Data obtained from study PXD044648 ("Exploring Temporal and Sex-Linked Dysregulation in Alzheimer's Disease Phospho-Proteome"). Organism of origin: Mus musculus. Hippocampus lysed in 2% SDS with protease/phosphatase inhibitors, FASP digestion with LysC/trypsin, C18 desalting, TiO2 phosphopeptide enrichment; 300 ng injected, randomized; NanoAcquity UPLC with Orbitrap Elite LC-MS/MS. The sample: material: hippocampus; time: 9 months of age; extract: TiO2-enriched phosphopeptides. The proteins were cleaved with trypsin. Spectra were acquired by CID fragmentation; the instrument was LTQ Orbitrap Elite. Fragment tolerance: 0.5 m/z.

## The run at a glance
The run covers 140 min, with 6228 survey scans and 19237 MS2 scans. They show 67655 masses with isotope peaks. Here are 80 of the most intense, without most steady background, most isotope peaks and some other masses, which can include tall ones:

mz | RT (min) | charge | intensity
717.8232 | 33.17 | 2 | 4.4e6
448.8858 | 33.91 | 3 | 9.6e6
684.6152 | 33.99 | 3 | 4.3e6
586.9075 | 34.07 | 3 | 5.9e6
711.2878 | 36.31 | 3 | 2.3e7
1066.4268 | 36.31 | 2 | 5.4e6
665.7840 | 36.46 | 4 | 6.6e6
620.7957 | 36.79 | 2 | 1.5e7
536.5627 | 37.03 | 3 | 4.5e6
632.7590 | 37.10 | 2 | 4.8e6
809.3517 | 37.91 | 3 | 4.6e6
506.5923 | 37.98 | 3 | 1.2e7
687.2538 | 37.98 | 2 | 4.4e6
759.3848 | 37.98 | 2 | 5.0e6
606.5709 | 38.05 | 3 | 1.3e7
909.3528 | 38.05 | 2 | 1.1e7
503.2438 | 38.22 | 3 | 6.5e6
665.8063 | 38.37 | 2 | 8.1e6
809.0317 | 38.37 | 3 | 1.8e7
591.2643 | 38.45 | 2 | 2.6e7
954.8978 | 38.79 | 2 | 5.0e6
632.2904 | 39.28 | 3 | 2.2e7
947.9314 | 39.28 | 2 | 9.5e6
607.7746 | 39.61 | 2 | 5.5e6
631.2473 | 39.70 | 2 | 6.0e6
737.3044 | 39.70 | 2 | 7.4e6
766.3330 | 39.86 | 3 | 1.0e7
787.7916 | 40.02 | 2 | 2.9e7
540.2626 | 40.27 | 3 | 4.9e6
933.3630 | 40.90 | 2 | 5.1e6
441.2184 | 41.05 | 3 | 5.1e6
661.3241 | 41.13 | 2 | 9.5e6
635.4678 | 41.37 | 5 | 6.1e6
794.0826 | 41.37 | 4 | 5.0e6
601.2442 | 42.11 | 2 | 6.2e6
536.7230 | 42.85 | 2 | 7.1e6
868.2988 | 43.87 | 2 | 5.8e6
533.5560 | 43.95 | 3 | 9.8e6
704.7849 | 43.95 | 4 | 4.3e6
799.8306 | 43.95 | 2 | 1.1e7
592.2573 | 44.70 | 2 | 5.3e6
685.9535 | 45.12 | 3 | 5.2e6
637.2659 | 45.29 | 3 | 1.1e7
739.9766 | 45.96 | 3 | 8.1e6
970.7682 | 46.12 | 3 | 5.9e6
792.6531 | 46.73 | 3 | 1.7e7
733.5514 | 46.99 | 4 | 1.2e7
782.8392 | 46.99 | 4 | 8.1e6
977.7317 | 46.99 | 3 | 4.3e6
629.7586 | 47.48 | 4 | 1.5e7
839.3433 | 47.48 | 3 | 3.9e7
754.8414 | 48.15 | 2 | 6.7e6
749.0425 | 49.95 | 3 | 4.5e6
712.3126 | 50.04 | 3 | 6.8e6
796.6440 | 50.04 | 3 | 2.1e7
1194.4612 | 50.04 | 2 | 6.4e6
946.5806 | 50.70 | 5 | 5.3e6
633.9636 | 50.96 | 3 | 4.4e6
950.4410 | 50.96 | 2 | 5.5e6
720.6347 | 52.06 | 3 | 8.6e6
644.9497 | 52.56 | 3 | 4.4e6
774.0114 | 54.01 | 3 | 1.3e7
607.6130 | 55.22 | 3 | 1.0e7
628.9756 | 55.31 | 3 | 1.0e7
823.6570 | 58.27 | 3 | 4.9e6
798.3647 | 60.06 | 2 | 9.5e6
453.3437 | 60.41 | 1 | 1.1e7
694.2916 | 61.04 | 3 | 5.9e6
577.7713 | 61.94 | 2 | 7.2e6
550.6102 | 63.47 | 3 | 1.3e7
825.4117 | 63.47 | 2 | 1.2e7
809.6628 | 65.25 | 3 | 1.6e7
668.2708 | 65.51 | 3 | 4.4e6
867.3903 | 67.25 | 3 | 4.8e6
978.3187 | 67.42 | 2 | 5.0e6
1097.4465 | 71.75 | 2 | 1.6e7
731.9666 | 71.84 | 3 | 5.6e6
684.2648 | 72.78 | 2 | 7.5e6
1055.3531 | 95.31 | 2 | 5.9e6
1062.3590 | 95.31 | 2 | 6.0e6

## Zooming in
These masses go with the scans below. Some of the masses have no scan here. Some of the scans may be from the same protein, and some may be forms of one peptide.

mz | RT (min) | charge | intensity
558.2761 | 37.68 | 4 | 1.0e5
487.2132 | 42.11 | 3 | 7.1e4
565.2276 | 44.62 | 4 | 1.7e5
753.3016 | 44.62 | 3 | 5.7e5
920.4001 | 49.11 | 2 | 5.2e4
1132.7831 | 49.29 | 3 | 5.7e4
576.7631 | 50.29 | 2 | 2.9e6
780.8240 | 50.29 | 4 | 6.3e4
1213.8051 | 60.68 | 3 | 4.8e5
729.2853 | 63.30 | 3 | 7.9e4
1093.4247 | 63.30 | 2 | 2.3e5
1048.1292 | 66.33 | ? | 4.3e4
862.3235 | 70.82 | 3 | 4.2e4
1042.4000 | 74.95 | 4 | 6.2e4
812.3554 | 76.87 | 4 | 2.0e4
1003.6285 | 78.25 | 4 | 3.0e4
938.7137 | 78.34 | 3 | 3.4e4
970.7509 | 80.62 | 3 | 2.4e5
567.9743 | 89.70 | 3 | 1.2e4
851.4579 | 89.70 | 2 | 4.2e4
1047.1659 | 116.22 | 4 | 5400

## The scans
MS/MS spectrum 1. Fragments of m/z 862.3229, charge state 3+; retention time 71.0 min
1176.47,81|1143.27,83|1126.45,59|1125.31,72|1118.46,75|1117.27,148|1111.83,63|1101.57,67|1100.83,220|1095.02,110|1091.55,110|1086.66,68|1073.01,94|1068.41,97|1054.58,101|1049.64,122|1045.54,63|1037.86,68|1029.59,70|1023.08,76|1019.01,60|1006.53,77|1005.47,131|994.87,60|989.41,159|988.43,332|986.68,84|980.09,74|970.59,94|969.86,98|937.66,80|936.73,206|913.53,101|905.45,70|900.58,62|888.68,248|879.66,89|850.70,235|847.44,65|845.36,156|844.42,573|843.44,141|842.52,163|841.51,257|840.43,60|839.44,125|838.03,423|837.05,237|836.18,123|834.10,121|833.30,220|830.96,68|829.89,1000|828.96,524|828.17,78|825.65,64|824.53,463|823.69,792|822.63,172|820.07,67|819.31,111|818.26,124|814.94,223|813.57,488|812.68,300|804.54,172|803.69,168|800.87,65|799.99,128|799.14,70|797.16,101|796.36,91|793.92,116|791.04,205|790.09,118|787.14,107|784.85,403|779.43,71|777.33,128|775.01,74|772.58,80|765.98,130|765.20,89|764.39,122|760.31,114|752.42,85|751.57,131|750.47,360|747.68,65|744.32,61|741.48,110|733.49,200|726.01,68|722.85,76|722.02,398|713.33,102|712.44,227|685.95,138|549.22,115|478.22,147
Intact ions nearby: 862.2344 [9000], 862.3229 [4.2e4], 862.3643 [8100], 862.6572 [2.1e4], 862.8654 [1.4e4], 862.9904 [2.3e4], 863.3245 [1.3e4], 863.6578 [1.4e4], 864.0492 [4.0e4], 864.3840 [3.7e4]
Marked peaks: 478.22 is y4, 549.22 is y5, 712.44 is y6, 841.51 is y7, 988.43 is y8, 722.02 is y12^2+, 913.53 is y15^2+, 760.31 is b6, 1019.01 is b16^2+, 1054.58 is b17^2+, 1125.31 is b9-H2O, 685.95 is b12-H3PO4^2+, 750.47 is b13-H3PO4^2+, 888.68 is b15-H3PO4^2+, 1005.47 is b17-H3PO4^2+, 829.89 is parent-H3PO4^3+, 713.33 is y6 13C, 842.52 is y7 13C, 989.41 is y8 13C
Rank 1: KDS[Phospho]EGYS[Phospho]ESPDLEFEYADTDK [tentative, 45%] or KDS[Phospho]EGYSES[Phospho]PDLEFEYADTDK [doubtful, 25%] or KDS[Phospho]EGY[Phospho]SESPDLEFEYADTDK [doubtful, 10%] or KDSEGY[Phospho]S[Phospho]ESPDLEFEYADTDK [doubtful, 10%]
The doubt is over which residue is modified.

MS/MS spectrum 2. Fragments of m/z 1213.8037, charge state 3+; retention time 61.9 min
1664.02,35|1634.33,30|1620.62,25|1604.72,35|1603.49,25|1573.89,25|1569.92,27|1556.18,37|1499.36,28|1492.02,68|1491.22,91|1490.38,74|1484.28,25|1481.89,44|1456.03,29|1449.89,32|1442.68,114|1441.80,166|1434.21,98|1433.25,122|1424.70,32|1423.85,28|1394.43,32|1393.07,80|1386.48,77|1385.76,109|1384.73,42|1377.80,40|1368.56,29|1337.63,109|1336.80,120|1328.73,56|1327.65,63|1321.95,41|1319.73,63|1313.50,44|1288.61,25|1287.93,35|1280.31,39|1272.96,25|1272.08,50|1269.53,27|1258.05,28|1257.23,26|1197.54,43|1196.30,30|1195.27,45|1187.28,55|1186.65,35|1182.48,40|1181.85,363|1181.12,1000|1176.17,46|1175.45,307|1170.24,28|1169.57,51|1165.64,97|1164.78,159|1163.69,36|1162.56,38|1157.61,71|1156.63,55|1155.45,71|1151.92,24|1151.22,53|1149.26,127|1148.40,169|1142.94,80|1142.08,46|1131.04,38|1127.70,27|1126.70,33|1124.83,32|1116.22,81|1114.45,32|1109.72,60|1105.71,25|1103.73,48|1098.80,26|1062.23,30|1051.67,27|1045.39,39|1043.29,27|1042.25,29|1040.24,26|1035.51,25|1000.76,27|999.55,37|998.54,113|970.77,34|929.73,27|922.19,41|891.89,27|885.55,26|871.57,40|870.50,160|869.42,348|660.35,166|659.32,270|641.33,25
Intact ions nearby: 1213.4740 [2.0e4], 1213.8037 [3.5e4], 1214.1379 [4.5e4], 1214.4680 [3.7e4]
Marked peaks: 659.32 is y7, 869.42 is y9, 998.54 is y10, 1368.56 is y24^2+, 1155.45 is b10, 1385.76 is b23^2+, 641.33 is y7-H2O, 1272.08 is b22-H3PO4^2+, 1336.80 is b23-H3PO4^2+, 1441.80 is b25-H3PO4^2+, 1181.12 is parent-H3PO4^3+, 870.50 is y9 13C, 999.55 is y10 13C, 1156.63 is b10 13C
Rank 1: SQSELDDQHDYDS[Phospho]VAS[Phospho]DEDTDQEPLPSAGATR picked at isotope +1 [doubtful, 30%] or SQSELDDQHDYDS[Phospho]VASDEDT[Phospho]DQEPLPSAGATR picked at isotope +1 [doubtful, 10%] or SQSELDDQHDYDSVAS[Phospho]DEDT[Phospho]DQEPLPSAGATR picked at isotope +1 [doubtful, 10%] or SQSELDDQHDYDS[Phospho]VASDEDT[Phospho]DQ[Deamidated]EPLPSAGATR [doubtful, 5%]

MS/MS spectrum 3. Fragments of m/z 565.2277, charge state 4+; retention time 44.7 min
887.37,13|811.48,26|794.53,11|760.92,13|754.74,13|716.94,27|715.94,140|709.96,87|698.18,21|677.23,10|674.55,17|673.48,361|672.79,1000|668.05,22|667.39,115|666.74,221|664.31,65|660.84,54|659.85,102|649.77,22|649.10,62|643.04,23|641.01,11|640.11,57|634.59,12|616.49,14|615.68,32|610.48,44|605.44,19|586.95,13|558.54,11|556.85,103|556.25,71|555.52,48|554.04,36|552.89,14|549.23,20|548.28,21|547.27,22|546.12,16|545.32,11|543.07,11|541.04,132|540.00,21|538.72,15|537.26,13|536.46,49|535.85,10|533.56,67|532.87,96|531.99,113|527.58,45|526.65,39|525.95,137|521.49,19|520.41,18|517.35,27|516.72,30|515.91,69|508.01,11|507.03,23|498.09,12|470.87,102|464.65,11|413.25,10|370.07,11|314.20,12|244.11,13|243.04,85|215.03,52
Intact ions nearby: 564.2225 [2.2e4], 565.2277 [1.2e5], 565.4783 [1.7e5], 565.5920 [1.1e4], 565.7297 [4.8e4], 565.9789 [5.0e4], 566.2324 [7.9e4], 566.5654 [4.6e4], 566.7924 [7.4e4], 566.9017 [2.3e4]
Marked peaks: 525.95 is y9^2+, 659.85 is y11^2+, 811.48 is y14^2+, 672.79 is y18^3+, 715.94 is y19^3+, 243.04 is b2, 470.87 is b9^2+, 536.46 is b10^2+, 541.04 is parent-H3PO4^4+
Rank 1: LEAVSHTSDMHC[Carbamidomethyl]GYGDS[Phospho]PSK [fairly confident, 85%] or LEAVSHTSDMHC[Carbamidomethyl]GYGDSPS[Phospho]K [doubtful, 10%]
The doubt is over which residue is modified.

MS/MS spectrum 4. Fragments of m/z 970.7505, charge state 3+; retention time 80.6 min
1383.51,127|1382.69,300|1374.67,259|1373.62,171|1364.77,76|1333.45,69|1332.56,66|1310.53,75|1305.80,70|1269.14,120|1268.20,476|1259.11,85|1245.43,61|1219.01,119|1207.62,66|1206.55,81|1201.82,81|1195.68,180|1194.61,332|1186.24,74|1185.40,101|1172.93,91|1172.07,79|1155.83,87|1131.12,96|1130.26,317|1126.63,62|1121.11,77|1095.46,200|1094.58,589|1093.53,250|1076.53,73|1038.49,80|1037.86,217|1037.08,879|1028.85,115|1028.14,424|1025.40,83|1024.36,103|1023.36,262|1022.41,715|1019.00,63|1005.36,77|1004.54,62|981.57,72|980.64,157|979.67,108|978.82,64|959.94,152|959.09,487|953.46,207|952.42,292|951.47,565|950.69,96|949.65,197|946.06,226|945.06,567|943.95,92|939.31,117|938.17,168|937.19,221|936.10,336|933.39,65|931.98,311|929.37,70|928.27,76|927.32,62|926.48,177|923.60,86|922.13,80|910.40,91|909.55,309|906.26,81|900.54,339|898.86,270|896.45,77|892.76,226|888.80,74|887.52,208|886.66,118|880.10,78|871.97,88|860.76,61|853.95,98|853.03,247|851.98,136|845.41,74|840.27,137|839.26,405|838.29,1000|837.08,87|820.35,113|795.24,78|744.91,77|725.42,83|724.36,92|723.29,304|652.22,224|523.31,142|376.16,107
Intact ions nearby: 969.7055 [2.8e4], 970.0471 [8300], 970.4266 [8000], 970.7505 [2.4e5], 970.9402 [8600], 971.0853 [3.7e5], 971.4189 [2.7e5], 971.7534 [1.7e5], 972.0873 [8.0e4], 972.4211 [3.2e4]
Marked peaks: 376.16 is y3, 523.31 is y4, 652.22 is y5, 723.29 is y6, 838.29 is y7, 951.47 is y8, 1022.41 is y9, 1093.53 is y10, 1206.55 is y11, 1172.07 is y22^2+, 1332.56 is b13, 795.24 is b15^2+, 853.03 is b16^2+, 909.55 is b17^2+, 945.06 is b18^2+, 980.64 is b19^2+, 1037.08 is b20^2+, 1094.58 is b21^2+, 1194.61 is b23^2+, 1268.20 is b24^2+, 1382.69 is b26^2+, 820.35 is y7-H2O, 933.39 is y8-H2O, 1005.36 is y9-NH3, 1076.53 is y10-NH3, 900.54 is b17-H2O^2+, 1028.14 is b20-H2O^2+, 1121.11 is b22-H2O^2+, 1219.01 is b24-H3PO4^2+, 1259.11 is b24-H2O^2+, 1333.45 is b26-H3PO4^2+, 1373.62 is b26-H2O^2+, 1130.26 is b22^2+ or b11-H2O, 724.36 is y6 13C, 839.26 is y7 13C, 952.42 is y8 13C, 1023.36 is y9 13C, 1207.62 is y11 13C
Rank 1: SEPSS[Phospho]PDHGSSAIEQDLAALDAEM[Oxidation]TQK [tentative, 45%] or S[Phospho]EPSSPDHGSSAIEQDLAALDAEM[Oxidation]TQK [doubtful, 35%] or SEPS[Phospho]SPDHGSSAIEQDLAALDAEM[Oxidation]TQK [doubtful, 15%]
The doubt is over which residue is modified.

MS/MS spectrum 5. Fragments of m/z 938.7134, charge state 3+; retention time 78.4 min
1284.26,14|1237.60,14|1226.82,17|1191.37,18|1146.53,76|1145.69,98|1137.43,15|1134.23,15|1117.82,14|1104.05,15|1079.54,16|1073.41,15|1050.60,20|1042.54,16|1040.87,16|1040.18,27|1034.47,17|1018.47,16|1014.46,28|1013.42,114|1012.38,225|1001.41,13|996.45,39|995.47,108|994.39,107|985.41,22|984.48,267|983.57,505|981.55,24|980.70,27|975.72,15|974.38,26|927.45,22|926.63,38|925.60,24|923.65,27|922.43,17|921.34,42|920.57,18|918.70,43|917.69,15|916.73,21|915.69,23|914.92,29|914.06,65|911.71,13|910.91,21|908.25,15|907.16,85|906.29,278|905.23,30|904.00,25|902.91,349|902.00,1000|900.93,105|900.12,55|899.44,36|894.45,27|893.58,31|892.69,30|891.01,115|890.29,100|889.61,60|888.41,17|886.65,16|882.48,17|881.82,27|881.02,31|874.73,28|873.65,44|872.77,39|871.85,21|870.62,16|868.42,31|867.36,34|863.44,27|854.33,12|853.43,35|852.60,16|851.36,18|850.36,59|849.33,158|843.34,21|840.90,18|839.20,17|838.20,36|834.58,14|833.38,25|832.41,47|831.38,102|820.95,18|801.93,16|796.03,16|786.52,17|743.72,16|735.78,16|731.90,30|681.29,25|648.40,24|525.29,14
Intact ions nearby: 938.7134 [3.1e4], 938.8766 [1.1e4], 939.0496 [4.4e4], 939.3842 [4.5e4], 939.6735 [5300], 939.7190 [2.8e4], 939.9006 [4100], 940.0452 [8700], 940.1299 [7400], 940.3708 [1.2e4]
Marked peaks: 681.29 is y5, 867.36 is y6, 731.90 is y11^2+, 902.00 is y14^2+, 983.57 is y15^2+, 1145.69 is y18^2+, 1012.38 is b8, 831.38 is b7-H2O, 994.39 is b8-H2O, 995.47 is b8-NH3, 849.33 is b7 or y6-H2O, 906.29 is parent-H3PO4^3+, 996.45 is b8-NH3 13C, 1013.42 is b8 13C
Rank 1: YTPYPNLYPDQS[Phospho]PSEDWTM[Oxidation]EER [fairly confident, 95%]

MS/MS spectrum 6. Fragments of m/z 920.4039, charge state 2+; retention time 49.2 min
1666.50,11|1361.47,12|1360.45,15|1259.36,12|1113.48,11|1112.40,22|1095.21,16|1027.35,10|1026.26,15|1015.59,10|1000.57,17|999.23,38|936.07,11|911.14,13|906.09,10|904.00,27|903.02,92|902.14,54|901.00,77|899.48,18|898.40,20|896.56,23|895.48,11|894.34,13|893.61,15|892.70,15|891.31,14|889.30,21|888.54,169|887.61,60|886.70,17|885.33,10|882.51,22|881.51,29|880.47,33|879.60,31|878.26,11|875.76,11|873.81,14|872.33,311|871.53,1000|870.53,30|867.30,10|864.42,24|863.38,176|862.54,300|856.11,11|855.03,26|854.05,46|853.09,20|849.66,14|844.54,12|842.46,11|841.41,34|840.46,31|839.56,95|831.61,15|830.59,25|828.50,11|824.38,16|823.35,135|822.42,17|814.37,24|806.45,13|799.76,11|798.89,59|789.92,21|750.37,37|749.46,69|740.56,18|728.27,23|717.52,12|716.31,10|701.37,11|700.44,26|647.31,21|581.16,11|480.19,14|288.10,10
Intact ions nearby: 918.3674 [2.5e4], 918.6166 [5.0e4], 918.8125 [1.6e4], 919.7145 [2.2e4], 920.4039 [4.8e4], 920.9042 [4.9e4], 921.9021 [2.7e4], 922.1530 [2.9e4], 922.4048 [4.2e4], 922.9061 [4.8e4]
Marked peaks: 647.31 is y5, 814.37 is y6, 999.23 is y8, 1112.40 is y9, 749.46 is y12^2+, 798.89 is y13^2+, 728.27 is b6, 841.41 is b7, 716.31 is y6-H3PO4, 789.92 is y13-H2O^2+, 823.35 is b7-H2O, 880.47 is b8-H2O, 870.53 is a8, 871.53 is parent-H3PO4^2+, 842.46 is b7 13C, 1113.48 is y9 13C
Rank 1: NEVHTM[Oxidation]LGQS[Phospho]TEEIR [leaning, 80%] or NEVHTM[Oxidation]LGQST[Phospho]EEIR [doubtful, 20%]
The doubt is over which residue is modified.

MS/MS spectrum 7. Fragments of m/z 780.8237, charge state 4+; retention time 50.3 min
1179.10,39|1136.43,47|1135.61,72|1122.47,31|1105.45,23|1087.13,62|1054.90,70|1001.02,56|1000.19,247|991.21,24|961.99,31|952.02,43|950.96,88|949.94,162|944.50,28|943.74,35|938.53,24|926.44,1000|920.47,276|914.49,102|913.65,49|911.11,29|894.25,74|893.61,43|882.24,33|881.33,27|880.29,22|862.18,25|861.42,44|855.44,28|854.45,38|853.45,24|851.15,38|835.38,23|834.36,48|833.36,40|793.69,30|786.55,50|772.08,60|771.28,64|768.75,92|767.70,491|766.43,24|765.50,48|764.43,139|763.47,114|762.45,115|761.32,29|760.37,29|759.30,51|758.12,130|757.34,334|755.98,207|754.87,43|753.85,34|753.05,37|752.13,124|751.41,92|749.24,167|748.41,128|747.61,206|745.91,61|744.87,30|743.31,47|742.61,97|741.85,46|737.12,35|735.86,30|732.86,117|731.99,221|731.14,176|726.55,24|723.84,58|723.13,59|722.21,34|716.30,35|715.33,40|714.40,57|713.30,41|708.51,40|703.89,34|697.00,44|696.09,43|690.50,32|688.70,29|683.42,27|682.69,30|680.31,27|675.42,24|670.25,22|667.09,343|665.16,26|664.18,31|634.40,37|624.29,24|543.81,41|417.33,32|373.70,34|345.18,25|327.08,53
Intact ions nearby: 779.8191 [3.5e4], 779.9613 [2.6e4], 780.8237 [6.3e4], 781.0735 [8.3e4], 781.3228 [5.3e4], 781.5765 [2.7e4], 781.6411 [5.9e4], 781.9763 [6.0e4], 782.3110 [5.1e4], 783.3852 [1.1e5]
Marked peaks: 1000.19 is y17^2+, 667.09 is y17^3+, 757.34 is y20^3+, 926.44 is y25^3+, 949.94 is y26^3+, 345.18 is b4, 764.43 is b8, 1122.47 is b12, 765.50 is b8 13C
Rank 1: DGTAPPPQSPSSPGSGQDEDWSDEES[Phospho]PRK [leaning, 75%] or DGTAPPPQSPSSPGSGQDEDWS[Phospho]DEESPRK [doubtful, 10%]
The doubt is over which residue is modified.

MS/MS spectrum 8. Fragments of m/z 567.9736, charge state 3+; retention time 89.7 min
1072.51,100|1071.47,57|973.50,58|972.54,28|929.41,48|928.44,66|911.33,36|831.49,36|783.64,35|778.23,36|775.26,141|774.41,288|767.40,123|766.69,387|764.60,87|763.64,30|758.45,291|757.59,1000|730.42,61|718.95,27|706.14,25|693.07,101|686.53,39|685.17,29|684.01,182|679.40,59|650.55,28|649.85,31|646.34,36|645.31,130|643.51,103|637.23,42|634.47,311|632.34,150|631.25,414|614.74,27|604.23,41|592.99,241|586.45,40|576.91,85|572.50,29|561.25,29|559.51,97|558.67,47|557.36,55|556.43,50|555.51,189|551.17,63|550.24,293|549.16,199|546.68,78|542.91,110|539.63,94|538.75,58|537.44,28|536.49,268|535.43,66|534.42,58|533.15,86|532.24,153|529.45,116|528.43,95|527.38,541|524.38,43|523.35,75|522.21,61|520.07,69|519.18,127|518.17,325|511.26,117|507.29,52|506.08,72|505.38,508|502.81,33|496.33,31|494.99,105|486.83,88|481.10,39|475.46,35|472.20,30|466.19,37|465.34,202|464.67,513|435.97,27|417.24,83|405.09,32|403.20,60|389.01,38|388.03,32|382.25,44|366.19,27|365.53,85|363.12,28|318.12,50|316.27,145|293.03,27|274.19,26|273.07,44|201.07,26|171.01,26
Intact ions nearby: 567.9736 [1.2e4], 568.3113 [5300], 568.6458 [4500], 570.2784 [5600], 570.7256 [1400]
Marked peaks: 403.20 is y3, 518.17 is y4, 631.25 is y5, 316.27 is y5^2+, 730.42 is y6, 831.49 is y7, 928.44 is y8, 464.67 is y8^2+, 529.45 is y9^2+, 643.51 is y11^2+, 693.07 is y12^2+, 766.69 is y13^2+, 171.01 is b2, 318.12 is b3, 417.24 is b4, 532.24 is b5, 645.31 is b6, 774.41 is b7, 972.54 is b9, 486.83 is b9^2+, 1071.47 is b10, 536.49 is b10^2+, 592.99 is b11^2+, 764.60 is b14^2+, 576.91 is y10-H2O^2+, 634.47 is y11-H2O^2+, 684.01 is y12-H2O^2+, 757.59 is y13-H2O^2+, 527.38 is b10-H2O^2+, 519.18 is y4 13C, 632.34 is y5 13C, 646.34 is b6 13C, 775.26 is b7 13C, 929.41 is y8 13C
Rank 1: AVFVDLEPTVIDEVR [confident, 99%]

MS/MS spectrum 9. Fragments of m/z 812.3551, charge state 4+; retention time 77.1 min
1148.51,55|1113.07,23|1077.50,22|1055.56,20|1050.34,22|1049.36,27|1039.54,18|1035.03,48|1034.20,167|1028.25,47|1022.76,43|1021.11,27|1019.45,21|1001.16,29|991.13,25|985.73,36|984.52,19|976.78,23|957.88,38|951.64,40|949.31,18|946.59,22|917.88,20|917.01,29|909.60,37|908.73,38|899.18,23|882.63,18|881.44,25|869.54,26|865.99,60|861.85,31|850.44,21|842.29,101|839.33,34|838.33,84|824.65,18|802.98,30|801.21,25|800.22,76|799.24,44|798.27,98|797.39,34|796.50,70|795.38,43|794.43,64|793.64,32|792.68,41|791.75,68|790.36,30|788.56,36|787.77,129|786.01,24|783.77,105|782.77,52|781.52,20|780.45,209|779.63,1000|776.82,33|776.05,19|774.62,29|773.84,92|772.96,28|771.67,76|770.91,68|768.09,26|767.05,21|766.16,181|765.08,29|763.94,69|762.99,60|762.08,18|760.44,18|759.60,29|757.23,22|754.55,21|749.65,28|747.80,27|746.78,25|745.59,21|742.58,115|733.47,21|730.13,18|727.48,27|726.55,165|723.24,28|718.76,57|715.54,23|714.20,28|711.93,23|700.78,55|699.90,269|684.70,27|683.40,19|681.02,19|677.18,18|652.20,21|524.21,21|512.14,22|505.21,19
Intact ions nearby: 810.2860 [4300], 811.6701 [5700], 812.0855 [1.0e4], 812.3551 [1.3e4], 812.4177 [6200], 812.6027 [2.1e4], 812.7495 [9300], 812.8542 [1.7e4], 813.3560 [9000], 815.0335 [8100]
Marked peaks: 652.20 is y5, 723.24 is y6, 838.33 is y7, 766.16 is b21^3+, 842.29 is b23^3+, 726.55 is b7-H3PO4, 742.58 is b20^3+ or b13^2+, 1034.20 is b28^3+ or y28-H2O^3+, 787.77 is parent-H3PO4^4+, 727.48 is b7-H3PO4 13C, 839.33 is y7 13C
Rank 1: KKSEPSS[Phospho]PDHGSS[Phospho]AIEQDLAALDAEM[Oxidation]TQK [doubtful, 25%] or KKSEPSS[Phospho]PDHGS[Phospho]SAIEQDLAALDAEM[Oxidation]TQK [doubtful, 20%] or KKS[Phospho]EPSSPDHGSS[Phospho]AIEQDLAALDAEM[Oxidation]TQK [doubtful, 10%] or KKSEPS[Phospho]SPDHGSS[Phospho]AIEQDLAALDAEM[Oxidation]TQK [doubtful, 10%]
The doubt is over which residue is modified.

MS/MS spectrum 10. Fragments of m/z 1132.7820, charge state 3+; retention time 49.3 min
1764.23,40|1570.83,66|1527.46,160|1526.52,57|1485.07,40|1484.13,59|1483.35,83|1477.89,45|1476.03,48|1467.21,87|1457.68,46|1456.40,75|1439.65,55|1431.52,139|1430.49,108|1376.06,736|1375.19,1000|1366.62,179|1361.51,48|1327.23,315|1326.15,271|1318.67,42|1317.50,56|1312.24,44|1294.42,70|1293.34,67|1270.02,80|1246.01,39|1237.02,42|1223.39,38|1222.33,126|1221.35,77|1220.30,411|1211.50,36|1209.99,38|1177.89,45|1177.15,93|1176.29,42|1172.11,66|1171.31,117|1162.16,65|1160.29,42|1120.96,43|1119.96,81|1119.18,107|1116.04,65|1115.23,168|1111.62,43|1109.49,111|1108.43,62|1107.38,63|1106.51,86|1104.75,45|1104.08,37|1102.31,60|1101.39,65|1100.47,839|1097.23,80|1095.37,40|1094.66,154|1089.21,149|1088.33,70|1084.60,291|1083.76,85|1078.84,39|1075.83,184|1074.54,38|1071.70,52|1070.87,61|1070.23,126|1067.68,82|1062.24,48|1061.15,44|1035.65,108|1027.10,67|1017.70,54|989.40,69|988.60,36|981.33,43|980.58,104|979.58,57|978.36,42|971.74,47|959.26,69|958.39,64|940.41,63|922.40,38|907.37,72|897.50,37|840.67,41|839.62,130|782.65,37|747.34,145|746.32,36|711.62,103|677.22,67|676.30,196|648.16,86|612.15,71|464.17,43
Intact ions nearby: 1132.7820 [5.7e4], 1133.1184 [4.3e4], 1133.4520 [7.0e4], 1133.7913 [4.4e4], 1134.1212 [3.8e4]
Marked peaks: 464.17 is y4, 676.30 is y6, 747.34 is y7, 907.37 is y8, 978.36 is y9, 1222.33 is y11, 711.62 is y13^2+, 839.62 is y16^2+, 980.58 is y18^2+, 1119.18 is y20^2+, 1220.30 is y22^2+, 1375.19 is y25^2+, 1439.65 is y26^2+, 1483.35 is y27^2+, 648.16 is b7, 958.39 is b10, 1209.99 is b23^2+, 1467.21 is b28^2+, 1070.23 is y20-H3PO4^2+, 1171.31 is y22-H3PO4^2+, 1430.49 is y26-H2O^2+, 940.41 is b10-H2O, 1312.24 is b26-H3PO4^2+, 1100.47 is parent-H3PO4^3+, 677.22 is y6 13C, 1223.39 is y11 13C
Rank 1: EGASSSEPNVSDYNS[Phospho]DNAAKADEAC[Carbamidomethyl]APDTESK [leaning, 75%] or EGASSSEPNVSDY[Phospho]NSDNAAKADEAC[Carbamidomethyl]APDTESK [doubtful, 15%] or EGASSSEPNVS[Phospho]DYNSDNAAKADEAC[Carbamidomethyl]APDTESK [doubtful, 5%]
The doubt is over which residue is modified.

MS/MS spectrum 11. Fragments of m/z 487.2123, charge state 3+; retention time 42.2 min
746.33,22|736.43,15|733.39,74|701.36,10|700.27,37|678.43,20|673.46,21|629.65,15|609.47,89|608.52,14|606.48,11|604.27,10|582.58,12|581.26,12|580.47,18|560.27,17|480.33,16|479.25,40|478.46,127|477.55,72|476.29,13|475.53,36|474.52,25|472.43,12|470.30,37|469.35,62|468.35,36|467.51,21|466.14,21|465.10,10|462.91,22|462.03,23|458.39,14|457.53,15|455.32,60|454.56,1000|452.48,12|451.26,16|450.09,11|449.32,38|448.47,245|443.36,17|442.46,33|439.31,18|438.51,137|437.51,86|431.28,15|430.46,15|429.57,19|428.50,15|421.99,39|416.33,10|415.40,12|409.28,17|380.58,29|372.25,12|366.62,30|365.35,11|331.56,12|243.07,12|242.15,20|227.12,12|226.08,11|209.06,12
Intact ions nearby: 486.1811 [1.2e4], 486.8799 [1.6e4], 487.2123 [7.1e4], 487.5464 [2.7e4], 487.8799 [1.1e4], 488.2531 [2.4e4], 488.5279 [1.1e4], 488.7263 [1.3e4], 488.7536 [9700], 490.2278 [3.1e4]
Marked peaks: 700.27 is y6, 448.47 is y8^2+, 609.47 is y11^2+, 673.46 is y12^2+, 380.58 is b7^2+, 242.15 is y2-H2O, 466.14 is b5-H3PO4, 454.56 is parent-H3PO4^3+
Rank 1: NKGPS[Phospho]PVS[Phospho]SEGIK [tentative, 55%] or NKGPS[Phospho]PVSS[Phospho]EGIK [tentative, 45%]
The doubt is over which residue is modified.

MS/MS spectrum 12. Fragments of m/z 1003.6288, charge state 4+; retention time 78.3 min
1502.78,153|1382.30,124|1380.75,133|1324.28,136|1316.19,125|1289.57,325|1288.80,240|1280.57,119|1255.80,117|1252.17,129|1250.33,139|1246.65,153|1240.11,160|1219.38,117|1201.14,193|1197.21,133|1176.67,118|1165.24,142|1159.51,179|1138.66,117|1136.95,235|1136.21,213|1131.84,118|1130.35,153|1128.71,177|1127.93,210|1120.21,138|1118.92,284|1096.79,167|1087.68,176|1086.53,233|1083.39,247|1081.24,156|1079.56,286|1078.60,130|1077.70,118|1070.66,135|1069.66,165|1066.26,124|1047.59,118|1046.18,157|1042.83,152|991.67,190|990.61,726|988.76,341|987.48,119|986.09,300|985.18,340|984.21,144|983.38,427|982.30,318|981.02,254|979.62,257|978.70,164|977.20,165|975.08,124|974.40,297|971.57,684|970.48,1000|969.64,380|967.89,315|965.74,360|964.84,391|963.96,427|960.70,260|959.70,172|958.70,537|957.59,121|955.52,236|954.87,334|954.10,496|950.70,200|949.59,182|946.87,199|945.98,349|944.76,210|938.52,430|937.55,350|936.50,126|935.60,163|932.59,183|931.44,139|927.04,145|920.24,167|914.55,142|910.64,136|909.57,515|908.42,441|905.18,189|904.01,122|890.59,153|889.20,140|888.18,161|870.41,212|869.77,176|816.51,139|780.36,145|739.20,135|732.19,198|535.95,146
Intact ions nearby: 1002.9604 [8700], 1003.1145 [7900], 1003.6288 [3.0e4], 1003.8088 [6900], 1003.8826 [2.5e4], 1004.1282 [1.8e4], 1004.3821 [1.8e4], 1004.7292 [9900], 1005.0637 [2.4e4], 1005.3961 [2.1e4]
Marked peaks: 780.36 is y6, 908.42 is y7, 963.96 is y16^2+, 985.18 is b16^2+, 1042.83 is b17^2+, 1086.53 is b18^2+, 1502.78 is b25^2+
Rank 1: C[Carbamidomethyl]DVQEDS[Phospho]EGS[Phospho]ETDDNKDSTPFEDNEVQDEFLEK picked at isotope +1 [doubtful, 15%] or C[Carbamidomethyl]DVQEDS[Phospho]EGSETDDNKDST[Phospho]PFEDNEVQDEFLEK picked at isotope +1 [doubtful, 15%] or C[Carbamidomethyl]DVQEDS[Phospho]EGSET[Phospho]DDNKDSTPFEDNEVQDEFLEK picked at isotope +1 [doubtful, 10%] or C[Carbamidomethyl]DVQEDS[Phospho]EGSETDDNKDS[Phospho]TPFEDNEVQDEFLEK picked at isotope +1 [doubtful, 5%]
The doubt is over which residue is modified.

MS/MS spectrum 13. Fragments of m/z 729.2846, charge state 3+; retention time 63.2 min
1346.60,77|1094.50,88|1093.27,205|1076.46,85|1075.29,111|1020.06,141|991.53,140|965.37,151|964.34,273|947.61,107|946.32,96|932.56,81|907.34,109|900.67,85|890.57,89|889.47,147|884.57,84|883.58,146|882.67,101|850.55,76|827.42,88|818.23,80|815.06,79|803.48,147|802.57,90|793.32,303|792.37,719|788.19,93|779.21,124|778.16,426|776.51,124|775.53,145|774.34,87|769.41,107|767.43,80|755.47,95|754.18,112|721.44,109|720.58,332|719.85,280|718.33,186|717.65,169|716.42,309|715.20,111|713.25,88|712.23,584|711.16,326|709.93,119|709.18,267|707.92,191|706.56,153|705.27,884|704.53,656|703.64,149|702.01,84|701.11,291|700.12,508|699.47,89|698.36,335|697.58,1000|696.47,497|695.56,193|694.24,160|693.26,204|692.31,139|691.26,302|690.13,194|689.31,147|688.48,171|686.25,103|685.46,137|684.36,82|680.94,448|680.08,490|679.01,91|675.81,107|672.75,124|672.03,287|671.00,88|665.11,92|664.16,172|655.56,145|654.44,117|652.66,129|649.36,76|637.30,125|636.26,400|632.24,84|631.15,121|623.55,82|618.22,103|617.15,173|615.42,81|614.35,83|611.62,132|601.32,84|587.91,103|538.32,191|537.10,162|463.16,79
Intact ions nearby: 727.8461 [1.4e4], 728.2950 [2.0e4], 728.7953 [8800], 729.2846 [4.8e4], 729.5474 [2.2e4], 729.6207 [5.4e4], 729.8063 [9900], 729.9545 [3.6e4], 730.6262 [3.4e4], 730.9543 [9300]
Marked peaks: 463.16 is y4, 778.16 is y7, 964.34 is y9, 537.10 is b4, 636.26 is b5, 693.26 is b6, 792.37 is b7, 705.27 is b13^2+, 1020.06 is b19^2+, 774.34 is b7-H2O, 907.34 is y8 or b8, 946.32 is y9-H2O or b18-H2O^2+, 637.30 is b5 13C, 779.21 is y7 13C, 793.32 is b7 13C, 965.37 is y9 13C
Rank 1: DYEEVGVDSVEGEGEEEGEE [fairly confident, 90%]

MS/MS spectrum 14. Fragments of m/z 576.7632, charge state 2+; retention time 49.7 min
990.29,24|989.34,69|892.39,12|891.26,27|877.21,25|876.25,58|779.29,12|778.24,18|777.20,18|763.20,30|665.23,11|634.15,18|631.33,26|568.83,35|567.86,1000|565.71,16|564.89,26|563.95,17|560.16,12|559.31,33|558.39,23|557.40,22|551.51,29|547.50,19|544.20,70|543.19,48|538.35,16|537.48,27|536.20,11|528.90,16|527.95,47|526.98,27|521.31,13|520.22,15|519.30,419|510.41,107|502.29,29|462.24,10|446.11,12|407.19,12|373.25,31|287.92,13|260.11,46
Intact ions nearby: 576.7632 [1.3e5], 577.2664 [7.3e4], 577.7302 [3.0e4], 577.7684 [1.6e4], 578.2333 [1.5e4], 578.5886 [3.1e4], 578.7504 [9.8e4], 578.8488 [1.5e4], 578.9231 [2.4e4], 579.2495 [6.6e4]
Marked peaks: no assignments
Rank 1: no peptide assigned

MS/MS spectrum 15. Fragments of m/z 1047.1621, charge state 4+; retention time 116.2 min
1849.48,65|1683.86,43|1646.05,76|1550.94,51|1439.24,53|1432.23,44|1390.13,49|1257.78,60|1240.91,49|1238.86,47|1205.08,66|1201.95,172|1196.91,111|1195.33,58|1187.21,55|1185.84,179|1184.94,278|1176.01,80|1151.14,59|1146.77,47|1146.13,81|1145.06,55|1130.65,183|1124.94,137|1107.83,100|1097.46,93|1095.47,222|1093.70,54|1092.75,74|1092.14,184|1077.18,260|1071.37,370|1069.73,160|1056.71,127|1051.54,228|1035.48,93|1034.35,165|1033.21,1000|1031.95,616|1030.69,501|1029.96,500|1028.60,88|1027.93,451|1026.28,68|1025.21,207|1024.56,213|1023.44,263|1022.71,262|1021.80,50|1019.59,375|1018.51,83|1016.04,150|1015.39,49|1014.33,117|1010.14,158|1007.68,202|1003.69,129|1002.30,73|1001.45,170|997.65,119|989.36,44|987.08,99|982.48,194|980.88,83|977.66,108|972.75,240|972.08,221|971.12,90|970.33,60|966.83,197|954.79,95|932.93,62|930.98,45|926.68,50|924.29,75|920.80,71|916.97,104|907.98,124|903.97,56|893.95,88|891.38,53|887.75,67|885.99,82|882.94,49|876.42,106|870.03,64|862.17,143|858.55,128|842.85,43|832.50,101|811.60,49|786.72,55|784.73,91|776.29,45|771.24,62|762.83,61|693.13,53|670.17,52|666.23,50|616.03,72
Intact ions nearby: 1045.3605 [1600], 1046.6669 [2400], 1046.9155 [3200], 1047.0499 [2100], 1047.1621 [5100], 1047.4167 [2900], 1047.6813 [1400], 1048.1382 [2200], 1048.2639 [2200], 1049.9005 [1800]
Marked peaks: no assignments
Rank 1: unknown

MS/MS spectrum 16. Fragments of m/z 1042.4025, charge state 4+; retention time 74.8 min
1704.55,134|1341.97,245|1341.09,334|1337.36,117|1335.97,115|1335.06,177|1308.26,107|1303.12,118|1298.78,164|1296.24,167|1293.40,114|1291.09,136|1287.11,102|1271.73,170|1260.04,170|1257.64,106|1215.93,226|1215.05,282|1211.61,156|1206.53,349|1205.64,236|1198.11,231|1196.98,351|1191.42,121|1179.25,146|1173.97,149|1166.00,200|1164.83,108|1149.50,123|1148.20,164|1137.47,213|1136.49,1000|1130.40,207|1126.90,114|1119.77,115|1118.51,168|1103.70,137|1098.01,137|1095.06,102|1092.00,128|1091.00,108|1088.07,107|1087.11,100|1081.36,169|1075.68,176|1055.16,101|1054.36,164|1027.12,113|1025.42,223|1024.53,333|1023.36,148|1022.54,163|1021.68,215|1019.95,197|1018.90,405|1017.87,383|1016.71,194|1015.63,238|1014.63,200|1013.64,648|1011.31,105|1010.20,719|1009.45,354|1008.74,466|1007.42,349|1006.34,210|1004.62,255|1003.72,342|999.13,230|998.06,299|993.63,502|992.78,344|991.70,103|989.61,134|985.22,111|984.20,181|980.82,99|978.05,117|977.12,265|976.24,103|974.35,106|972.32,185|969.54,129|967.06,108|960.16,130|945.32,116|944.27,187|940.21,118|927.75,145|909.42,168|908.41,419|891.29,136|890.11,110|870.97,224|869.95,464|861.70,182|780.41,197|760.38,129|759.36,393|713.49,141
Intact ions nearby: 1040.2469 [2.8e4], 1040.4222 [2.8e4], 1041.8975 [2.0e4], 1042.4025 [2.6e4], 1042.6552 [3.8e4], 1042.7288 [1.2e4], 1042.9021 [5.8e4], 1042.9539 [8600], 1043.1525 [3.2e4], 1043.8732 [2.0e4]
Marked peaks: 780.41 is y6, 908.41 is y7, 1007.42 is y8, 1136.49 is y9, 869.95 is y14^2+, 1215.05 is b20^2+, 1341.09 is b33^3+, 1118.51 is y9-H2O, 972.32 is b8-H3PO4, 974.35 is b17-H3PO4^2+, 1166.00 is b20-H3PO4^2+, 1017.87 is parent-H3PO4^4+, 909.42 is y7 13C, 1137.47 is y9 13C
Rank 1: RC[Carbamidomethyl]DVQEDS[Phospho]EGSETDDNKDST[Phospho]PFEDNEVQDEFLEK [doubtful, 20%] or RC[Carbamidomethyl]DVQEDSEGS[Phospho]ETDDNKDST[Phospho]PFEDNEVQDEFLEK [doubtful, 20%] or RC[Carbamidomethyl]DVQEDS[Phospho]EGS[Phospho]ETDDNKDSTPFEDNEVQDEFLEK [doubtful, 20%] or RC[Carbamidomethyl]DVQEDS[Phospho]EGSETDDNKDS[Phospho]TPFEDNEVQDEFLEK [doubtful, 5%]
The doubt is over which residue is modified.

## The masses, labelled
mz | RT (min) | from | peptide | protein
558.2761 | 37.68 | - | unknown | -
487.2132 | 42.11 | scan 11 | NKGPS[Phospho]PVS[Phospho]SEGIK (site uncertain) | Slc12a5
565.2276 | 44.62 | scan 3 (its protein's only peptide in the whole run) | LEAVSHTSDMHC[Carbamidomethyl]GYGDS[Phospho]PSK (site uncertain) | Cap1 (rests on one peptide)
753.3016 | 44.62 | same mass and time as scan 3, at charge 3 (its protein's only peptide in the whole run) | LEAVSHTSDMHC[Carbamidomethyl]GYGDS[Phospho]PSK (site uncertain) | Cap1 (rests on one peptide)
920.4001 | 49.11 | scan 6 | NEVHTM[Oxidation]LGQS[Phospho]TEEIR (site uncertain) | Apoe
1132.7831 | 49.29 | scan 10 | EGASSSEPNVSDYNS[Phospho]DNAAKADEAC[Carbamidomethyl]APDTESK (site uncertain) | Dgkg
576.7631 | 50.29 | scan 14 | unknown | -
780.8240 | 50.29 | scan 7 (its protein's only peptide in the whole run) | DGTAPPPQSPSSPGSGQDEDWSDEES[Phospho]PRK (site uncertain) | Pacsin3 (rests on one peptide)
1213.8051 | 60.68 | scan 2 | SQSELDDQHDYDS[Phospho]VAS[Phospho]DEDTDQEPLPSAGATR picked at isotope +1 (only a guess) | Git1, if the peptide is right
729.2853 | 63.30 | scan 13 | DYEEVGVDSVEGEGEEEGEE | Tuba1a (or a close relative)
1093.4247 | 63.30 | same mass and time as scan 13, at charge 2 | DYEEVGVDSVEGEGEEEGEE | Tuba1a (or a close relative)
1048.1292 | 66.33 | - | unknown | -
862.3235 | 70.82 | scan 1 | KDS[Phospho]EGYS[Phospho]ESPDLEFEYADTDK (site uncertain) | Strip1
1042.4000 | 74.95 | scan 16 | RC[Carbamidomethyl]DVQEDS[Phospho]EGSETDDNKDST[Phospho]PFEDNEVQDEFLEK (only a guess) | Baz1b, if the peptide is right
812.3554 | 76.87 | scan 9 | KKSEPSS[Phospho]PDHGSS[Phospho]AIEQDLAALDAEM[Oxidation]TQK (only a guess) | Plcb1, if the peptide is right
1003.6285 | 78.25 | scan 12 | C[Carbamidomethyl]DVQEDS[Phospho]EGS[Phospho]ETDDNKDSTPFEDNEVQDEFLEK picked at isotope +1 (only a guess) | Baz1b, if the peptide is right
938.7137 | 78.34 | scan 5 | YTPYPNLYPDQS[Phospho]PSEDWTM[Oxidation]EER | Clcn6
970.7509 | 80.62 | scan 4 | SEPSS[Phospho]PDHGSSAIEQDLAALDAEM[Oxidation]TQK (site uncertain) | Plcb1
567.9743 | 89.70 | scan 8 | AVFVDLEPTVIDEVR | Tuba1a (or a close relative)
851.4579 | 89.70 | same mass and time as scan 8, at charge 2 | AVFVDLEPTVIDEVR | Tuba1a (or a close relative)
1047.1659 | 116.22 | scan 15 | unknown | -

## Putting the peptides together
- Scans 8 and 13: 2 peptides of Tubulin alpha-1A chain (Tuba1a, P68369). These scans cover residues 65-79 and 431-450 of its 451 residues. Each could also come from a close relative.